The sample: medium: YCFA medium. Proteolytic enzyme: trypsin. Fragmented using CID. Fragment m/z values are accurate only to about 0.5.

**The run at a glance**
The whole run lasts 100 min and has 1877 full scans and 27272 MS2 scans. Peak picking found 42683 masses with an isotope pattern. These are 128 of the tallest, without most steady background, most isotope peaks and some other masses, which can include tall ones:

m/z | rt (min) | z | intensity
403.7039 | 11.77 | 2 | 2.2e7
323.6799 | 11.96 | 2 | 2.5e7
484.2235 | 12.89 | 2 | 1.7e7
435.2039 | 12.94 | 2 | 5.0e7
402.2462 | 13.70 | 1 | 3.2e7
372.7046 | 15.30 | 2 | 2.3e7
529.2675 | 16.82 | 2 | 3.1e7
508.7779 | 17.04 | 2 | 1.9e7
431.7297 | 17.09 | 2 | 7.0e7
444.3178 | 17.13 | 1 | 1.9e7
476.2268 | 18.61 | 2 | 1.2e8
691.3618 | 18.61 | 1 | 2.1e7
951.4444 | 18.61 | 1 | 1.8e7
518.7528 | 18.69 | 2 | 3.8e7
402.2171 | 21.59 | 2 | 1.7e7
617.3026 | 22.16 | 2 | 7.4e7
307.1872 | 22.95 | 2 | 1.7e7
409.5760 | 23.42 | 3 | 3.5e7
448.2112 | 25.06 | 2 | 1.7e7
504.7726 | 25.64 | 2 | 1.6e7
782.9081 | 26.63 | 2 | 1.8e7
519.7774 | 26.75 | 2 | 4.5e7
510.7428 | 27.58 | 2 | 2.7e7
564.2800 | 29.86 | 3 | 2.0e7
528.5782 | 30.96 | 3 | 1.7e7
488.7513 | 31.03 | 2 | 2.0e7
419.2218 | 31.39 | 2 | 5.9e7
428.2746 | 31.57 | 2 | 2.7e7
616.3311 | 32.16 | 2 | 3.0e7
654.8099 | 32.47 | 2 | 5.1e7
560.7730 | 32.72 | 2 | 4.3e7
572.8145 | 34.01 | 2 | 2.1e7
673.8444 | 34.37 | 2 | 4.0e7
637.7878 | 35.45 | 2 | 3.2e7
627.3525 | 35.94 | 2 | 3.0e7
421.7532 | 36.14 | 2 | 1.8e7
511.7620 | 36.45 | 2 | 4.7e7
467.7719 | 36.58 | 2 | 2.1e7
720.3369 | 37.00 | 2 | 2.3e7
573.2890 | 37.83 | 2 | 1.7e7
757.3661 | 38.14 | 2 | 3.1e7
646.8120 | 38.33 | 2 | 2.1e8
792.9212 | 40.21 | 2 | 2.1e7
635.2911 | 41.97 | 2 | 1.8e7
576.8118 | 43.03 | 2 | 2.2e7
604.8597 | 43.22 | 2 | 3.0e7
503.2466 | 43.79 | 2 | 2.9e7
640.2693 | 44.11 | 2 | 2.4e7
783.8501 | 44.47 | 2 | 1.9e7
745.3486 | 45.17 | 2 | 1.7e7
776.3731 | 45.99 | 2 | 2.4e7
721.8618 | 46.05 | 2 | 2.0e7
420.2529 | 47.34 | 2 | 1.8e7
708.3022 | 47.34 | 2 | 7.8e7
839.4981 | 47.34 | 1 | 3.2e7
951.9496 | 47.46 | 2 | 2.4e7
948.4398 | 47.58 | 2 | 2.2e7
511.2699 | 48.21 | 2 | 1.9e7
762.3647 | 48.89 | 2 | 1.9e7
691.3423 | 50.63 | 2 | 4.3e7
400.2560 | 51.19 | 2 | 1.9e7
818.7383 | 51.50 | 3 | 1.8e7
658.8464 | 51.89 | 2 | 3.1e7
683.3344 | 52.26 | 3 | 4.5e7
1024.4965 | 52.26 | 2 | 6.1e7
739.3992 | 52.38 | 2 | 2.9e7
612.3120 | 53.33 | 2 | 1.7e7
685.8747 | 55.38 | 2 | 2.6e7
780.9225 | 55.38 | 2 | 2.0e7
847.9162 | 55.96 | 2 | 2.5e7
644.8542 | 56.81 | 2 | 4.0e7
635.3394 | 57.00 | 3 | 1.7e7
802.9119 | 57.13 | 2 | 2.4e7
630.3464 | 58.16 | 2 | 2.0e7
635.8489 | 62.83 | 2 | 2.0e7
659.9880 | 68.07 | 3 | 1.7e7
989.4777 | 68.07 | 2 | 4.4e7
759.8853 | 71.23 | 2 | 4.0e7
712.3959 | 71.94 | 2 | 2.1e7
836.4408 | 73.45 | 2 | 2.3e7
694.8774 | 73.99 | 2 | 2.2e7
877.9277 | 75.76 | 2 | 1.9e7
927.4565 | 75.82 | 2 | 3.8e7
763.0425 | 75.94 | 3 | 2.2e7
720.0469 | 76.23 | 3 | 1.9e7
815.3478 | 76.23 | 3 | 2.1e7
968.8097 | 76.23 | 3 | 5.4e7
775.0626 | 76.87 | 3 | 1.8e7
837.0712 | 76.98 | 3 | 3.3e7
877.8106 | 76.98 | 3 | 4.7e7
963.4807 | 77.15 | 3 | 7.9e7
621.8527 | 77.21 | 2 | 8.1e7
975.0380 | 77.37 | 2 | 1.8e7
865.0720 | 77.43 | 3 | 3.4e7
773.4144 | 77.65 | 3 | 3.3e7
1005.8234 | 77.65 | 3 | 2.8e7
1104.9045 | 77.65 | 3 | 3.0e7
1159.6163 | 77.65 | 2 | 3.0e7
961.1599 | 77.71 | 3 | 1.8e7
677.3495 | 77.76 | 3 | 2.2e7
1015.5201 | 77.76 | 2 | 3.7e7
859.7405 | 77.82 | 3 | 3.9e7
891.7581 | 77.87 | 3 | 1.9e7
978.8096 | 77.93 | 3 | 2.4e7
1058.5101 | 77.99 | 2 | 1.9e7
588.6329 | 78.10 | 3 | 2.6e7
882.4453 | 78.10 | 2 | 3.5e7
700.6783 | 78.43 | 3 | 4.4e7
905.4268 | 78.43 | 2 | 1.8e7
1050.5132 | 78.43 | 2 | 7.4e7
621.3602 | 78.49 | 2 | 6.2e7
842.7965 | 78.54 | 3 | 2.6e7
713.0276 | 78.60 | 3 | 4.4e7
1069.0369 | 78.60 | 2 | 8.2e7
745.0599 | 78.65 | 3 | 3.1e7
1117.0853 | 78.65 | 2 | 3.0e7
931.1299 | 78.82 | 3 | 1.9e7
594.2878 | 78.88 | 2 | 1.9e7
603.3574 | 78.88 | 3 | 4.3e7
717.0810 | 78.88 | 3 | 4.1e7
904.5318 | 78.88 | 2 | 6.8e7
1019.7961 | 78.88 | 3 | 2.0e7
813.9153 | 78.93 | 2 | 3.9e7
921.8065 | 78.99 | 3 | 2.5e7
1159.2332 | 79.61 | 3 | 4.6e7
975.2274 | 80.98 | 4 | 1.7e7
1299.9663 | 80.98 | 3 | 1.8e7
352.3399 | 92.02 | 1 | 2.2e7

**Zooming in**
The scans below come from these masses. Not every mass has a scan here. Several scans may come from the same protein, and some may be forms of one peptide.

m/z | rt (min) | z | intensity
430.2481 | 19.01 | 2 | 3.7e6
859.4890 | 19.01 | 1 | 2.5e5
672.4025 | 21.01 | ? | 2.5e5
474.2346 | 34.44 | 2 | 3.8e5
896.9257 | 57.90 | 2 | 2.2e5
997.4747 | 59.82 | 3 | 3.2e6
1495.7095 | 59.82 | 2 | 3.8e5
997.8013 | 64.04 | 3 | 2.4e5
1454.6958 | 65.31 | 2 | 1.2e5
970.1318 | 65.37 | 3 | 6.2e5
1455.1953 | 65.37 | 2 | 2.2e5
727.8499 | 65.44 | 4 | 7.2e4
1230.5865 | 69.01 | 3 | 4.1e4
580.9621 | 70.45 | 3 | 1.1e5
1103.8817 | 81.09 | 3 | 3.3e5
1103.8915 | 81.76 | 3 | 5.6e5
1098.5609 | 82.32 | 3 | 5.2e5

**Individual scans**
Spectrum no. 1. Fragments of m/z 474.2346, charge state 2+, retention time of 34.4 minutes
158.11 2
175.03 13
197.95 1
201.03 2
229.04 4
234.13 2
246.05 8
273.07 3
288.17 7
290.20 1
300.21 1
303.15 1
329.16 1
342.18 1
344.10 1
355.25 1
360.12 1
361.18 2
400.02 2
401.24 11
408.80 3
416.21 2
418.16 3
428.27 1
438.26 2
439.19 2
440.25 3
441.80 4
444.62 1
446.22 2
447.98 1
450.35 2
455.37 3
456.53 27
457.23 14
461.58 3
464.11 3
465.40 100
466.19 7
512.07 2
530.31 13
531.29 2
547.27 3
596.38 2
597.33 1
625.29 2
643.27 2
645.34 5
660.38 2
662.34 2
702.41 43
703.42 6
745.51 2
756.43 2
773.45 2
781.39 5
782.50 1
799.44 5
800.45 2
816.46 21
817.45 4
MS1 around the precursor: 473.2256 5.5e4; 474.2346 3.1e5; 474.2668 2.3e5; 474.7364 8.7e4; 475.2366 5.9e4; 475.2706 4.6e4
Peaks accounted for: 175.03 [y1]; 288.17 [y2]; 401.24 [y3]; 530.31 [y4]; 645.34 [y5]; 702.41 [y6]; 816.46 [y7]; 408.80 [y7²⁺]; 246.05 [b2]; 418.16 [b4]; 547.27 [b5]; 660.38 [b6]; 799.44 [y7-NH3]; 229.04 [b2-NH3]; 400.02 [b4-H2O]; 643.27 [b6-NH3]; 465.40 [parent-H2O²⁺]; 531.29 [y4+i]; 703.42 [y6+i]; 800.45 [y7-NH3+i]; 817.45 [y7+i]
First choice: MNGDEILR
Conf.: very strong

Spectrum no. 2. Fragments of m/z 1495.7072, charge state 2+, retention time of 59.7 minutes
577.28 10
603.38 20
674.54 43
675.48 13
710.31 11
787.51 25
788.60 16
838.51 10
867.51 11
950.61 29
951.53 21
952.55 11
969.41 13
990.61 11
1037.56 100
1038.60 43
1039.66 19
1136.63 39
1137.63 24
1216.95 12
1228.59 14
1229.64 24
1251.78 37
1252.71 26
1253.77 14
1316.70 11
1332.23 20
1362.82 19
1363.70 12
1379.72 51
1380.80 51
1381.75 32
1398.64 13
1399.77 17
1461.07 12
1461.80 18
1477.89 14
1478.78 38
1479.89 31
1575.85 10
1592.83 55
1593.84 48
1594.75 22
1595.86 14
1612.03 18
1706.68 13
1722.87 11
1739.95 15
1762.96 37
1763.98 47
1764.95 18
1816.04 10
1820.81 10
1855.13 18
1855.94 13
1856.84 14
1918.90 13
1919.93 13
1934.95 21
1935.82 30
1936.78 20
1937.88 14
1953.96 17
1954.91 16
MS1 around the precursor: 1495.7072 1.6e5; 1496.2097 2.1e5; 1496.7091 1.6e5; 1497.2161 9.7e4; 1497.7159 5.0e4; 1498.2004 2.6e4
Peaks accounted for: 603.38 [y5]; 674.54 [y6]; 787.51 [y7]; 950.61 [y8]; 1037.56 [y9]; 1136.63 [y10]; 1251.78 [y11]; 1379.72 [y12]; 1478.78 [y13]; 1592.83 [y14]; 1762.96 [y16]; 1934.95 [y18]; 1332.23 [y25²⁺]; 969.41 [b9]; 1228.59 [b12]; 1398.64 [b14]; 1739.95 [b17]; 1953.96 [b19]; 1461.80 [y13-NH3]; 1575.85 [y14-NH3]; 710.31 [b7-NH3]; 838.51 [b8-NH3]; 1722.87 [b17-NH3]; 675.48 [y6+i]; 788.60 [y7+i]; 1038.60 [y9+i]; 1137.63 [y10+i]; 1252.71 [y11+i]; 1479.89 [y13+i]; 1593.84 [y14+i]; 1763.98 [y16+i]; 1954.91 [b19+i]
First choice: NVNNDAVQNSGDGLNVQDVSYIANENVK
Conf.: very strong

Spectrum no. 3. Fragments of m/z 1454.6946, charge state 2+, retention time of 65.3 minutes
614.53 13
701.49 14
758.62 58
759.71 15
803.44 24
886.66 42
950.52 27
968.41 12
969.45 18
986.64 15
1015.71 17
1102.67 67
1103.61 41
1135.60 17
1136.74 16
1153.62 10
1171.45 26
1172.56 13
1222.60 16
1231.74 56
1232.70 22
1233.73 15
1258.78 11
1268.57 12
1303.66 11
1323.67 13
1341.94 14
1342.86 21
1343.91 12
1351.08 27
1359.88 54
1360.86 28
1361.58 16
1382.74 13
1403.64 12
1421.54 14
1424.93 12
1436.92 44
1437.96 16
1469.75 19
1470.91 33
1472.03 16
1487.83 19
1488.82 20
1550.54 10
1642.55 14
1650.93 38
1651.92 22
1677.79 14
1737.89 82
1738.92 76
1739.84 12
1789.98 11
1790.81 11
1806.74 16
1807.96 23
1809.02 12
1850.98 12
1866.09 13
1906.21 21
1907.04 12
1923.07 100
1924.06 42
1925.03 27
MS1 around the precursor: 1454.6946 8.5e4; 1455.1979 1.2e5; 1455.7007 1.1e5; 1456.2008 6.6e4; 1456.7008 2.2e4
Peaks accounted for: 614.53 [y6]; 701.49 [y7]; 758.62 [y8]; 886.66 [y10]; 1015.71 [y11]; 1102.67 [y12]; 1231.74 [y13]; 1359.88 [y14]; 1487.83 [y15]; 1650.93 [y16]; 1737.89 [y17]; 1866.09 [y18]; 1923.07 [y19]; 986.64 [b9]; 1677.79 [b15]; 1806.74 [b16]; 1153.62 [b11-H2O]; 1403.64 [b13-H2O]; 1258.78 [b12 or y24-H2O²⁺]; 759.71 [y8+i]; 1103.61 [y12+i]; 1232.70 [y13+i]; 1360.86 [y14+i]; 1488.82 [y15+i]; 1651.92 [y16+i]; 1738.92 [y17+i]; 1924.06 [y19+i]
First choice: ATTTTTDFFGQSYQQESEGAGSGIIIAK
Conf.: strong

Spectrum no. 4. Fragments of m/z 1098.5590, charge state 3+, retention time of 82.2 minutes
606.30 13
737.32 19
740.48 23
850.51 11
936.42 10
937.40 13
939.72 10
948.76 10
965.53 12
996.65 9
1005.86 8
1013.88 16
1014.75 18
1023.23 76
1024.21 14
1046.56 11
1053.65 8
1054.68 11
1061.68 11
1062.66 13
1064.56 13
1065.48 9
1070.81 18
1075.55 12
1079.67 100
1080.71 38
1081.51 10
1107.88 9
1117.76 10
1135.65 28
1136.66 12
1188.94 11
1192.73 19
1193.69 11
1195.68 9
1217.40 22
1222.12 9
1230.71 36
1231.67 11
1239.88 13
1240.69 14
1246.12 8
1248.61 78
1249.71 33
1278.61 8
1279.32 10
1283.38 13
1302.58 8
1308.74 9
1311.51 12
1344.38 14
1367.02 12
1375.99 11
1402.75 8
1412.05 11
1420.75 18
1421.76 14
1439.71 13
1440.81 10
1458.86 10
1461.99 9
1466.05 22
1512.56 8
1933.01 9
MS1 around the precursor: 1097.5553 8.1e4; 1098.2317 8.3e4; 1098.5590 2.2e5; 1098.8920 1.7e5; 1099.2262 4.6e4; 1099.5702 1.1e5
Peaks accounted for: 606.30 [y5]; 737.32 [y6]; 850.51 [y7]; 965.53 [y8]; 1192.73 [y10]; 1420.75 [y12]; 1023.23 [y18²⁺]; 1188.94 [y21²⁺]; 1217.40 [y22²⁺]; 1311.51 [y24²⁺]; 1375.99 [y25²⁺]; 1064.56 [b11]; 1135.65 [b12]; 1248.61 [b13]; 1458.86 [b15]; 937.40 [b19²⁺]; 1107.88 [b22²⁺]; 1222.12 [b24²⁺]; 1278.61 [b25²⁺]; 1344.38 [b26²⁺]; 1466.05 [b28²⁺]; 1402.75 [y12-H2O]; 1070.81 [y19-H2O²⁺]; 1046.56 [b11-H2O]; 1230.71 [b13-H2O]; 1079.67 [y9 or y19²⁺]; 1065.48 [b11+i]; 1136.66 [b12+i]; 1193.69 [y10+i]; 1231.67 [b13-H2O+i]; 1249.71 [b13+i]; 1421.76 [y12+i]
First choice: IGATTVEGMGFAIPISDVIDLINDLMNEDTK selected as M+1
Conf.: strong

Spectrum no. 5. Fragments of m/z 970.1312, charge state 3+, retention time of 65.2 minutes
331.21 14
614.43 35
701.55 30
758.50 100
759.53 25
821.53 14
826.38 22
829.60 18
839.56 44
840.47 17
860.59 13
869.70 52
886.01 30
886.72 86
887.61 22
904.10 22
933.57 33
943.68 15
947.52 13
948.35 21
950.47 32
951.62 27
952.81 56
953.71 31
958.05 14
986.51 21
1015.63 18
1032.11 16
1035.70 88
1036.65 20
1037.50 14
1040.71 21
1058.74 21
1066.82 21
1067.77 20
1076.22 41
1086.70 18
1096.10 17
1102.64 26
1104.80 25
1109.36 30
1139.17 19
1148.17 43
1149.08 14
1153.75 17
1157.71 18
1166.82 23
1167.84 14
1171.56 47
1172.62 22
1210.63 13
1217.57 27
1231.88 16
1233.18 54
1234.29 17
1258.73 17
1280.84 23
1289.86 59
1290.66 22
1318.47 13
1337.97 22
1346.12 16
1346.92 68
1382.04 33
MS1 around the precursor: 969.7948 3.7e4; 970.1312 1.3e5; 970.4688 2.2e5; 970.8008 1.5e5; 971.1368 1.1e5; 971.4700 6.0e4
Same neutral mass as scan 3, at another charge and at about the same time. The peaks in common include scan 3's b9, y6, y7, y8, y10, y11 and y12.
Peaks accounted for: 331.21 [y3]; 614.43 [y6]; 701.55 [y7]; 758.50 [y8]; 829.60 [y9]; 886.72 [y10]; 1015.63 [y11]; 1102.64 [y12]; 826.38 [y16²⁺]; 869.70 [y17²⁺]; 933.57 [y18²⁺]; 1035.70 [y20²⁺]; 1109.36 [y21²⁺]; 1166.82 [y22²⁺]; 1217.57 [y23²⁺]; 1318.47 [y25²⁺]; 986.51 [b9]; 1171.56 [b11]; 839.56 [b15²⁺]; 904.10 [b16²⁺]; 947.52 [b17²⁺]; 1040.71 [b19²⁺]; 1076.22 [b20²⁺]; 1104.80 [b21²⁺]; 1148.17 [b22²⁺]; 1233.18 [b24²⁺]; 1289.86 [b25²⁺]; 1346.12 [b26²⁺]; 1382.04 [b27²⁺]; 860.59 [y17-H2O²⁺]; 1157.71 [y22-H2O²⁺]; 1139.17 [b22-H2O²⁺]; 1280.84 [b25-H2O²⁺]; 1258.73 [b12 or y24-H2O²⁺]; 759.53 [y8+i]; 887.61 [y10+i]; 1172.62 [b11+i]
First choice: ATTTTTDFFGQSYQQESEGAGSGIIIAK
Conf.: very strong

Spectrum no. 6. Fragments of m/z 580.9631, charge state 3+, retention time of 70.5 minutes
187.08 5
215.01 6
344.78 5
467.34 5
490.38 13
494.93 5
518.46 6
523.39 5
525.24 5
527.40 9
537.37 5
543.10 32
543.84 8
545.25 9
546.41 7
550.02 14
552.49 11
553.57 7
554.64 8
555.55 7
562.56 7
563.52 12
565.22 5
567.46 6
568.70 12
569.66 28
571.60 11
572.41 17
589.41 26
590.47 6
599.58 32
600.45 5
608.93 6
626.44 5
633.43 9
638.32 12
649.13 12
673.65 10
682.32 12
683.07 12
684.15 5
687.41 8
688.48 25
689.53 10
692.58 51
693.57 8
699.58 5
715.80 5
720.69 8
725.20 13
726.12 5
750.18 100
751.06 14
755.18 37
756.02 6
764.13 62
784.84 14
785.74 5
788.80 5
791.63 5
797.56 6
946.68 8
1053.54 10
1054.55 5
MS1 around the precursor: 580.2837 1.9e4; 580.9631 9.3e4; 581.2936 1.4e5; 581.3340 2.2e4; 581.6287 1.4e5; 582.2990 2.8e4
Peaks accounted for: no assignments
First choice: not identified

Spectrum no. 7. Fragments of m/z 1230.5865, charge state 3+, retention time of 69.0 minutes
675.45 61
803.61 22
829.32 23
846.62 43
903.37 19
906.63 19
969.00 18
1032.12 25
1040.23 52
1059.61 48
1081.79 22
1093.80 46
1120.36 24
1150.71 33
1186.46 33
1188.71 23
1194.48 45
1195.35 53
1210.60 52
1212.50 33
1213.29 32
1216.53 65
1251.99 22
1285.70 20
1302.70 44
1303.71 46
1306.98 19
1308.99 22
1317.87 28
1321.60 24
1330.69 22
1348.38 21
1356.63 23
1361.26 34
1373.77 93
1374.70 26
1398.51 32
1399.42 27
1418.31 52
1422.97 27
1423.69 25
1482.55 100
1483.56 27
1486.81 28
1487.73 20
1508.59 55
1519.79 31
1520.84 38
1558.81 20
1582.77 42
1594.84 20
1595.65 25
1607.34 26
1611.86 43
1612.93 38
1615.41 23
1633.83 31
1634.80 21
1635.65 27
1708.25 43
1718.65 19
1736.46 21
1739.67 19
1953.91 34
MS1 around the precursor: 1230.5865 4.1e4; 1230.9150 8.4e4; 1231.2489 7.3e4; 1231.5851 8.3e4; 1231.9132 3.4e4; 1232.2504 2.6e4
Compared with scan 2, this peptide measures about 699.34 Da heavier. Recurring here: that scan's b19. Moved by the same mass: scan 2's y5 to 1302.70 (y11 here), y6 to 1373.77 (y12 here), y7 to 1486.81 (y13 here).
Peaks accounted for: 675.45 [y6]; 846.62 [y7]; 1059.61 [y9]; 1188.71 [y10]; 1302.70 [y11]; 1373.77 [y12]; 1486.81 [y13]; 1040.23 [y18²⁺]; 1317.87 [y24²⁺]; 1361.26 [y25²⁺]; 1418.31 [y26²⁺]; 1482.55 [y27²⁺]; 1611.86 [b16]; 1953.91 [b19]; 1251.99 [b24²⁺]; 1422.97 [b27²⁺]; 1508.59 [b28²⁺]; 1615.41 [b30²⁺]; 1708.25 [b32²⁺]; 1356.63 [y12-NH3]; 1210.60 [b12-H2O]; 1594.84 [b16-NH3]; 1093.80 [b21-H2O²⁺]; 1194.48 [b23²⁺ or y21-H2O²⁺]; 1285.70 [b13 or y11-NH3]; 1374.70 [y12+i]; 1487.73 [y13+i]; 1612.93 [b16+i]
First choice: NVNNDAVQNSGDGLNVQDVSYIANENVK[Carbamyl]DVANEK
Conf.: strong

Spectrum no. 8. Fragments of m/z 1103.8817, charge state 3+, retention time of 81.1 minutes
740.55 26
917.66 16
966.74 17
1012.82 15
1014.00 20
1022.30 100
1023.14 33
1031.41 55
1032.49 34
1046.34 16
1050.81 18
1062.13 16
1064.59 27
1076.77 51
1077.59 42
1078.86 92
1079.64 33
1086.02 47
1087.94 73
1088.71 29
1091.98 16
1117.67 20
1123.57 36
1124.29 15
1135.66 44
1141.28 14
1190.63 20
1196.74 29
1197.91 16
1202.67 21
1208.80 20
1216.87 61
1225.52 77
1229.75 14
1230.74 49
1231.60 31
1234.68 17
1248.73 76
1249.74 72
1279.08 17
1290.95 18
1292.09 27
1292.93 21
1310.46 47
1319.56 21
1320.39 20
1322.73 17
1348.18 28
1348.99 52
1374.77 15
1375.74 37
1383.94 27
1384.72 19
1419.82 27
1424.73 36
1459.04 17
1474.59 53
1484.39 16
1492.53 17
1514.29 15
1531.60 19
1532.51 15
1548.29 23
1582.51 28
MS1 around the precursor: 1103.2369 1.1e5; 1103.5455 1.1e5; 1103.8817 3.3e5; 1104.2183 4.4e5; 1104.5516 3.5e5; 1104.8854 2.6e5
Peaks accounted for: 1322.73 [y11]; 1031.41 [y18²⁺]; 1087.94 [y19²⁺]; 1123.57 [y20²⁺]; 1225.52 [y22²⁺]; 1319.56 [y24²⁺]; 1484.39 [y27²⁺]; 1064.59 [b11]; 1135.66 [b12]; 1248.73 [b13]; 1279.08 [b25²⁺]; 1474.59 [b28²⁺]; 1531.60 [b29²⁺]; 1582.51 [b30²⁺]; 1249.74 [b13+i]
First choice: IGATTVEGMGFAIPISDVIDLIN[Deamidated]DLM[Oxidation]NEDTK
Conf.: weak
Close rivals: IGATTVEGMGFAIPISDVIDLINDLM[Oxidation]N[Deamidated]EDTK [very weak]; IGATTVEGMGFAIPISDVIDLINDLM[Oxidation]NEDTK selected as M+1 [very weak]
A deamidated peptide is hard to tell from a heavier isotope of the unmodified one.

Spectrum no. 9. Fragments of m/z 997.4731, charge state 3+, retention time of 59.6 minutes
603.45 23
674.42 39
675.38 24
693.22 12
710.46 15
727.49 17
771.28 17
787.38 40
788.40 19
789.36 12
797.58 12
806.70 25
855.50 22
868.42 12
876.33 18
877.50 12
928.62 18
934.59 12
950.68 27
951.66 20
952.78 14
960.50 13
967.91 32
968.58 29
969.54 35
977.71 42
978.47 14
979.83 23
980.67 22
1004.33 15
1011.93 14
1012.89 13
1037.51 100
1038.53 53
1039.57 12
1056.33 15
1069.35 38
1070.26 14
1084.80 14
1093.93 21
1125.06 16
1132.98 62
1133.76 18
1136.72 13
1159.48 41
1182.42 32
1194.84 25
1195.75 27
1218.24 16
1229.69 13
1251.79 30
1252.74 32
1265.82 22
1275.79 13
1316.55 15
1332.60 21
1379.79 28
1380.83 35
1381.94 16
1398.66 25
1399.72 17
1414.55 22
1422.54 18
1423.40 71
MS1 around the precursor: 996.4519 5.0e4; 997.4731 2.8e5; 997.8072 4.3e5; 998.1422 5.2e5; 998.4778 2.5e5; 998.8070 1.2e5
Same neutral mass as scan 2, at another charge and at about the same time. The peaks in common include scan 2's y5, y6, y7, y8, y9, y10, y12 and y25²⁺.
Peaks accounted for: 603.45 [y5]; 674.42 [y6]; 787.38 [y7]; 950.68 [y8]; 1037.51 [y9]; 1136.72 [y10]; 1379.79 [y12]; 967.91 [y18²⁺]; 1132.98 [y21²⁺]; 1182.42 [y22²⁺]; 1332.60 [y25²⁺]; 727.49 [b7]; 855.50 [b8]; 969.54 [b9]; 1398.66 [b14]; 806.70 [b16²⁺]; 977.71 [b19²⁺]; 1159.48 [b22²⁺]; 1194.84 [b23²⁺]; 1316.55 [b25²⁺]; 710.46 [b7-NH3]; 1011.93 [y19²⁺ or b20-H2O²⁺]; 1251.79 [y11 or b24²⁺]; 788.40 [y7+i]; 951.66 [y8+i]; 1038.53 [y9+i]; 1399.72 [b14+i]
First choice: NVNNDAVQNSGDGLNVQDVSYIANENVK
Conf.: very strong

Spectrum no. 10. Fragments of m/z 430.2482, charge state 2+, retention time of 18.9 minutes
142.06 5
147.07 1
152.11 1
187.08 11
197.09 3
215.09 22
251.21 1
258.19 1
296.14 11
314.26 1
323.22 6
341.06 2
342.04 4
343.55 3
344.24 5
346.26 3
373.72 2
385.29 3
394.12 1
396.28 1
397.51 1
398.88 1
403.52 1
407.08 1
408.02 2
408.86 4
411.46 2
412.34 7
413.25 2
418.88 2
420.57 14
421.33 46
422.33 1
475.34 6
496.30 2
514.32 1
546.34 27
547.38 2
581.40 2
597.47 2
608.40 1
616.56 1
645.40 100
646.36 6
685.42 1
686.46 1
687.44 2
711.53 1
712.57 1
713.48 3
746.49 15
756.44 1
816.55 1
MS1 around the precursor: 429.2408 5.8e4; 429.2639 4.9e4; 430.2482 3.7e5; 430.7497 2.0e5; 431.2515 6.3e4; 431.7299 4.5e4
Peaks accounted for: 346.26 [y3]; 475.34 [y4]; 546.34 [y5]; 645.40 [y6]; 323.22 [y6²⁺]; 746.49 [y7]; 215.09 [b2]; 385.29 [b4]; 713.48 [b7]; 197.09 [b2-H2O]; 296.14 [b3-H2O]; 187.08 [a2]; 421.33 [parent-H2O²⁺]; 547.38 [y5+i]; 646.36 [y6+i]
First choice: ITVAEAQK
Conf.: very strong

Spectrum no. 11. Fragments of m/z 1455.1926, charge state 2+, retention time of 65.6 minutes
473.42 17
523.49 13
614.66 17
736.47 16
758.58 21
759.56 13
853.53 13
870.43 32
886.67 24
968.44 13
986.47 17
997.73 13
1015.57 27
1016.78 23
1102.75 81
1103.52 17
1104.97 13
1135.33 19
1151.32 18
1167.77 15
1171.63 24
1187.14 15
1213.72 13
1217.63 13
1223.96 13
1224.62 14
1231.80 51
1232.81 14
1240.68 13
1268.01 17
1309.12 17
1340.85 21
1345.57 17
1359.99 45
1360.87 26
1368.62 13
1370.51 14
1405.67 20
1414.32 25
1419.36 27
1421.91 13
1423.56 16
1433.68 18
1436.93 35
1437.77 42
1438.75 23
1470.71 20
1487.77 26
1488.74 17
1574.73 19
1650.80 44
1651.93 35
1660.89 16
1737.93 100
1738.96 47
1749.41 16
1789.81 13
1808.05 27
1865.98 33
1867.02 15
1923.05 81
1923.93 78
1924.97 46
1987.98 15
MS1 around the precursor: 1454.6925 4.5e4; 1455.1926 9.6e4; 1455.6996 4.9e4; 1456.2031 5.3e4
Peaks accounted for: 614.66 [y6]; 758.58 [y8]; 886.67 [y10]; 1102.75 [y12]; 1231.80 [y13]; 1359.99 [y14]; 1651.93 [y16]; 1738.96 [y17]; 870.43 [y17²⁺]; 1867.02 [y18]; 1217.63 [y23²⁺]; 986.47 [b9]; 1171.63 [b11]; 997.73 [y11-H2O]; 1213.72 [y13-H2O]; 1240.68 [b12-H2O]; 1660.89 [b15-H2O]; 1789.81 [b16-H2O]; 1015.57 [a10 or y11]; 759.56 [y8+i]; 1232.81 [y13+i]; 1360.87 [y14+i]
First choice: ATTTTTDFFGQSYQ[Deamidated]QESEGAGSGIIIAK
Conf.: weak
Close rivals: ATTTTTDFFGQSYQQESEGAGSGIIIAK selected as M+1 [very weak]; ATTTTTDFFGQSYQQ[Deamidated]ESEGAGSGIIIAK [very weak]

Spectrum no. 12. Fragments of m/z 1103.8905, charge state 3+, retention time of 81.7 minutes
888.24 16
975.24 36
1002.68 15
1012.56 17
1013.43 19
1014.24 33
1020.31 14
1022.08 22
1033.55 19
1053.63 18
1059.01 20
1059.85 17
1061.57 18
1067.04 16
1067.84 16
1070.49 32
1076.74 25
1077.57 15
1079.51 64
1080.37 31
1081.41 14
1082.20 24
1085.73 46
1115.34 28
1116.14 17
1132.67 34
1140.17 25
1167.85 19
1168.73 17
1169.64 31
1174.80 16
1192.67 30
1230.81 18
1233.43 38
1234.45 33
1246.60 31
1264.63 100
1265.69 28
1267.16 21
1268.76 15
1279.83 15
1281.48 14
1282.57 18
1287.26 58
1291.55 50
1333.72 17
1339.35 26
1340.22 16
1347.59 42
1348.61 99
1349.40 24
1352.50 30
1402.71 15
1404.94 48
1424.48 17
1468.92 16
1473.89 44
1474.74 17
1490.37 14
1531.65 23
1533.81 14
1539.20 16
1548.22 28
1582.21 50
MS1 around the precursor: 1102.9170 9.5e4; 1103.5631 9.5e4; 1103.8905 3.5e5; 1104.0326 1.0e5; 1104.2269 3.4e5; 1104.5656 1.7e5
Peaks accounted for: 1079.51 [y9]; 1192.67 [y10]; 1533.81 [y13]; 1115.34 [y20²⁺]; 1264.63 [b13]; 1002.68 [b20²⁺]; 1059.01 [b21²⁺]; 1352.50 [b26²⁺]; 1473.89 [b28²⁺]; 1582.21 [b30²⁺]; 1402.71 [y12-H2O]; 1246.60 [b13-H2O]; 1080.37 [y9+i]; 1265.69 [b13+i]
First choice: IGATTVEGM[Oxidation]GFAIPISDVIDLINDLMNEDTK selected as M+1
Conf.: weak

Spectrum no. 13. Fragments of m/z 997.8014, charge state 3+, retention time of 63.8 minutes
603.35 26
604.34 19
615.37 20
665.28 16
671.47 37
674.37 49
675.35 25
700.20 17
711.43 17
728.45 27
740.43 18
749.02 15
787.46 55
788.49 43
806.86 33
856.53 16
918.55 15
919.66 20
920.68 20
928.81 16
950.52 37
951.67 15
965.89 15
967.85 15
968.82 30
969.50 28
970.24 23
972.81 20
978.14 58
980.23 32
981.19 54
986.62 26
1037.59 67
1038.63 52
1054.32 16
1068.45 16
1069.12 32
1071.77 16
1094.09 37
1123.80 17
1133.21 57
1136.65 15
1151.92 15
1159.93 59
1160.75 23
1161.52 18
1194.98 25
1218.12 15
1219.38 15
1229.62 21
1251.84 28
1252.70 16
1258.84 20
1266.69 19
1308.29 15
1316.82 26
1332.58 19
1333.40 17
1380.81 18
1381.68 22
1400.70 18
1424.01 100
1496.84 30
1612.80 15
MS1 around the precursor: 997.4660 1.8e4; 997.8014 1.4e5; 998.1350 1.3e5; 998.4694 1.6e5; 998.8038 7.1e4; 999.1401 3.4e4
Peaks accounted for: 603.35 [y5]; 674.37 [y6]; 787.46 [y7]; 950.52 [y8]; 1037.59 [y9]; 1136.65 [y10]; 1068.45 [y20²⁺]; 1332.58 [y25²⁺]; 728.45 [b7]; 856.53 [b8]; 1229.62 [b12]; 1612.80 [b16]; 806.86 [b16²⁺]; 978.14 [b19²⁺]; 1159.93 [b22²⁺]; 1316.82 [b25²⁺]; 1380.81 [y26-H2O²⁺]; 919.66 [b18-H2O²⁺]; 1094.09 [b21-H2O²⁺]; 675.35 [y6+i]; 951.67 [y8+i]; 1038.63 [y9+i]
First choice: NVNN[Deamidated]DAVQNSGDGLNVQDVSYIANENVK
Conf.: very weak
Close rivals: NVN[Deamidated]NDAVQNSGDGLNVQDVSYIANENVK [very weak]; N[Deamidated]VNNDAVQNSGDGLNVQDVSYIANENVK [very weak]; NVNNDAVQ[Deamidated]NSGDGLNVQDVSYIANENVK [very weak]
Too few site-determining ions to place the modification firmly.

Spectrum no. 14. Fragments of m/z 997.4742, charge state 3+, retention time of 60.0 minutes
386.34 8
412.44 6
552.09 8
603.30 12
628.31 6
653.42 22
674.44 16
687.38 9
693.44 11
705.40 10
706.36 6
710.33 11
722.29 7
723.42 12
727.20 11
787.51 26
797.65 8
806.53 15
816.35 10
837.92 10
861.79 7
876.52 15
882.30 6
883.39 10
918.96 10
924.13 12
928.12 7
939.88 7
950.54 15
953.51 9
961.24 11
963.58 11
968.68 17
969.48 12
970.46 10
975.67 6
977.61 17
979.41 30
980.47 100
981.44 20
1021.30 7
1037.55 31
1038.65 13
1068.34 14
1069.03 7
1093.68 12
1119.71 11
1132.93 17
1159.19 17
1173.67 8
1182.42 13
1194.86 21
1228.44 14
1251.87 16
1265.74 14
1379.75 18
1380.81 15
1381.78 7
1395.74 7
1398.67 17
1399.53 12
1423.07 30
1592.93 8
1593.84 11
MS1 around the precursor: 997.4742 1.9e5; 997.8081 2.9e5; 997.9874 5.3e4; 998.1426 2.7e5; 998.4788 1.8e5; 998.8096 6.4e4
Same neutral mass as scan 2, at another charge and at about the same time. Recurring here: scan 2's b14, y5, y6, y7, y8, y9, y12 and y14.
Peaks accounted for: 603.30 [y5]; 674.44 [y6]; 787.51 [y7]; 950.54 [y8]; 1037.55 [y9]; 1379.75 [y12]; 1592.93 [y14]; 882.30 [y16²⁺]; 939.88 [y17²⁺]; 1132.93 [y21²⁺]; 1182.42 [y22²⁺]; 628.31 [b6]; 1228.44 [b12]; 1398.67 [b14]; 806.53 [b16²⁺]; 928.12 [b18²⁺]; 977.61 [b19²⁺]; 1021.30 [b20²⁺]; 1159.19 [b22²⁺]; 1194.86 [b23²⁺]; 1251.87 [b24²⁺]; 1423.07 [b27²⁺]; 1119.71 [y10-NH3]; 710.33 [b7-NH3]; 918.96 [b18-H2O²⁺]; 1093.68 [b21-H2O²⁺]; 1038.65 [y9+i]; 1380.81 [y12+i]; 1399.53 [b14+i]
First choice: NVNNDAVQNSGDGLNVQDVSYIANENVK
Conf.: very strong

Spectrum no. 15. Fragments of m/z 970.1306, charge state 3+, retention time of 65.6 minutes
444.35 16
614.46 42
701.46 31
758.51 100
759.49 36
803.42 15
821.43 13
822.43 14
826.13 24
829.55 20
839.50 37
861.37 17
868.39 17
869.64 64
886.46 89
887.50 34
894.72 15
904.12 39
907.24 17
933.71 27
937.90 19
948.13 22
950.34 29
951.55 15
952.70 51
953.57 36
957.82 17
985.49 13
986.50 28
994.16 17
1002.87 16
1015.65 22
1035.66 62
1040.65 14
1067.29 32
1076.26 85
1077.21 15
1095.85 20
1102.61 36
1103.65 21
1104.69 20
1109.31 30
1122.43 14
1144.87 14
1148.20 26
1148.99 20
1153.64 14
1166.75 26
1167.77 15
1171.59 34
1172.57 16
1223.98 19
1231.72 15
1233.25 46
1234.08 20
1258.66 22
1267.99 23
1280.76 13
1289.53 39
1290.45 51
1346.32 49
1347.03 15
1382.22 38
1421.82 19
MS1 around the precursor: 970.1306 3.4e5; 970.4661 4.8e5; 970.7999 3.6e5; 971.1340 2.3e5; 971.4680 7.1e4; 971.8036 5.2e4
The same precursor as scan 5 and at about the same time. The peaks in common include that scan's y11, y12, y16²⁺, y17²⁺, y18²⁺, y20²⁺, y21²⁺ and y22²⁺.
Peaks accounted for: 444.35 [y4]; 614.46 [y6]; 701.46 [y7]; 758.51 [y8]; 829.55 [y9]; 886.46 [y10]; 1015.65 [y11]; 1102.61 [y12]; 1231.72 [y13]; 826.13 [y16²⁺]; 869.64 [y17²⁺]; 933.71 [y18²⁺]; 1035.66 [y20²⁺]; 1109.31 [y21²⁺]; 1166.75 [y22²⁺]; 1267.99 [y24²⁺]; 986.50 [b9]; 1171.59 [b11]; 904.12 [b16²⁺]; 1040.65 [b19²⁺]; 1076.26 [b20²⁺]; 1148.20 [b22²⁺]; 1233.25 [b24²⁺]; 1289.53 [b25²⁺]; 1346.32 [b26²⁺]; 821.43 [b8-H2O]; 1153.64 [b11-H2O]; 1280.76 [b25-H2O²⁺]; 839.50 [b15²⁺ or b8]; 1258.66 [b12 or y24-H2O²⁺]; 759.49 [y8+i]; 887.50 [y10+i]; 1103.65 [y12+i]; 1172.57 [b11+i]
First choice: ATTTTTDFFGQSYQQESEGAGSGIIIAK
Conf.: very strong

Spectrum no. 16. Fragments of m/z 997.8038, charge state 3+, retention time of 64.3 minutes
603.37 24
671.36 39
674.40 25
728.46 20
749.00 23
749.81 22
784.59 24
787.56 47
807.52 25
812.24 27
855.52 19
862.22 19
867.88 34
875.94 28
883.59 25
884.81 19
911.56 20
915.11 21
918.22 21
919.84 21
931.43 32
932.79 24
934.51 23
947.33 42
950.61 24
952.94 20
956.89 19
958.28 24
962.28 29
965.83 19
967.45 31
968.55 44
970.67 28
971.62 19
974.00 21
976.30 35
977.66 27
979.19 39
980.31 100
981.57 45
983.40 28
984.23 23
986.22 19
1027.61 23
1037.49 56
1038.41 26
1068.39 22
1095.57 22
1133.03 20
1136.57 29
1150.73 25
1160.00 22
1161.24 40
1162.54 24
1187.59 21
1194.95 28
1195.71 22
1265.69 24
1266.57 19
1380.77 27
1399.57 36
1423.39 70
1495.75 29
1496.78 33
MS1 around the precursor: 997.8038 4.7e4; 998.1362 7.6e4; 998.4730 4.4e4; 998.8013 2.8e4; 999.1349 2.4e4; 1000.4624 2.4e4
Peaks accounted for: 603.37 [y5]; 674.40 [y6]; 787.56 [y7]; 950.61 [y8]; 1037.49 [y9]; 1136.57 [y10]; 1380.77 [y12]; 968.55 [y18²⁺]; 1133.03 [y21²⁺]; 855.52 [b8]; 1194.95 [b23²⁺]; 1423.39 [b27²⁺]; 1095.57 [b11-H2O]; 1150.73 [b22-H2O²⁺]; 1038.41 [y9+i]
First choice: NVNNDAVQNSGDGLNVQ[Deamidated]DVSYIANENVK
Conf.: very weak
Close rivals: NVNNDAVQNSGDGLN[Deamidated]VQDVSYIANENVK [very weak]; N[Deamidated]VNNDAVQNSGDGLNVQDVSYIANENVK [very weak]; NVNN[Deamidated]DAVQNSGDGLNVQDVSYIANENVK [very weak]
Too few site-determining ions to place the modification firmly.

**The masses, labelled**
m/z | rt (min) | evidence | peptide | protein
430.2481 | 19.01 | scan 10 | ITVAEAQK | Serine protease Do (A0A1M6AQZ5)
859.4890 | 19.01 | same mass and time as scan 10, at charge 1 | ITVAEAQK | Serine protease Do (A0A1M6AQZ5)
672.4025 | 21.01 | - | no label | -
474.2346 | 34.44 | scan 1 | MNGDEILR | Serine protease Do (A0A1M6AQZ5)
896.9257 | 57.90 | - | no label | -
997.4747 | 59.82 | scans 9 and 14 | NVNNDAVQNSGDGLNVQDVSYIANENVK | Serine protease Do (A0A1M6AQZ5)
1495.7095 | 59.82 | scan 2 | NVNNDAVQNSGDGLNVQDVSYIANENVK | Serine protease Do (A0A1M6AQZ5)
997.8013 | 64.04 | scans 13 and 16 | NVNNDAVQNSGDGLNVQ[Deamidated]DVSYIANENVK (only a guess) | Serine protease Do (A0A1M6AQZ5), if the peptide is right
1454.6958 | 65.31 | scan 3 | ATTTTTDFFGQSYQQESEGAGSGIIIAK | Serine protease Do (A0A1M6AQZ5)
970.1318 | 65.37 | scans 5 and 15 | ATTTTTDFFGQSYQQESEGAGSGIIIAK | Serine protease Do (A0A1M6AQZ5)
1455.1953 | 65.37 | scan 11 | ATTTTTDFFGQSYQ[Deamidated]QESEGAGSGIIIAK (modification uncertain) | Serine protease Do (A0A1M6AQZ5)
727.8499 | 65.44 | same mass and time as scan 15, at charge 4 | ATTTTTDFFGQSYQQESEGAGSGIIIAK | Serine protease Do (A0A1M6AQZ5)
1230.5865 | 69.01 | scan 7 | NVNNDAVQNSGDGLNVQDVSYIANENVK[Carbamyl]DVANEK | Serine protease Do (A0A1M6AQZ5)
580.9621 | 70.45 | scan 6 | no label | -
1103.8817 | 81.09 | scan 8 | IGATTVEGMGFAIPISDVIDLIN[Deamidated]DLM[Oxidation]NEDTK (uncertain) | Serine protease Do (A0A1M6AQZ5)
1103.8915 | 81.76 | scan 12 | IGATTVEGM[Oxidation]GFAIPISDVIDLINDLMNEDTK selected as M+1 (uncertain) | Serine protease Do (A0A1M6AQZ5), if the peptide is right
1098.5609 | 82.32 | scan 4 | IGATTVEGMGFAIPISDVIDLINDLMNEDTK selected as M+1 | Serine protease Do (A0A1M6AQZ5)

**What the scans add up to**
- Scans 1, 2, 3, 4, 5, 7, 8, 9, 10, 11, 13, 14 and 15: 6 peptides of Serine protease Do (SAMN02745229_03004, A0A1M6AQZ5, Butyrivibrio fibrisolvens). These scans cover residues 1-42, 184-211 and 355-393 of its 551 residues. Scans 12 and 16 may belong here too.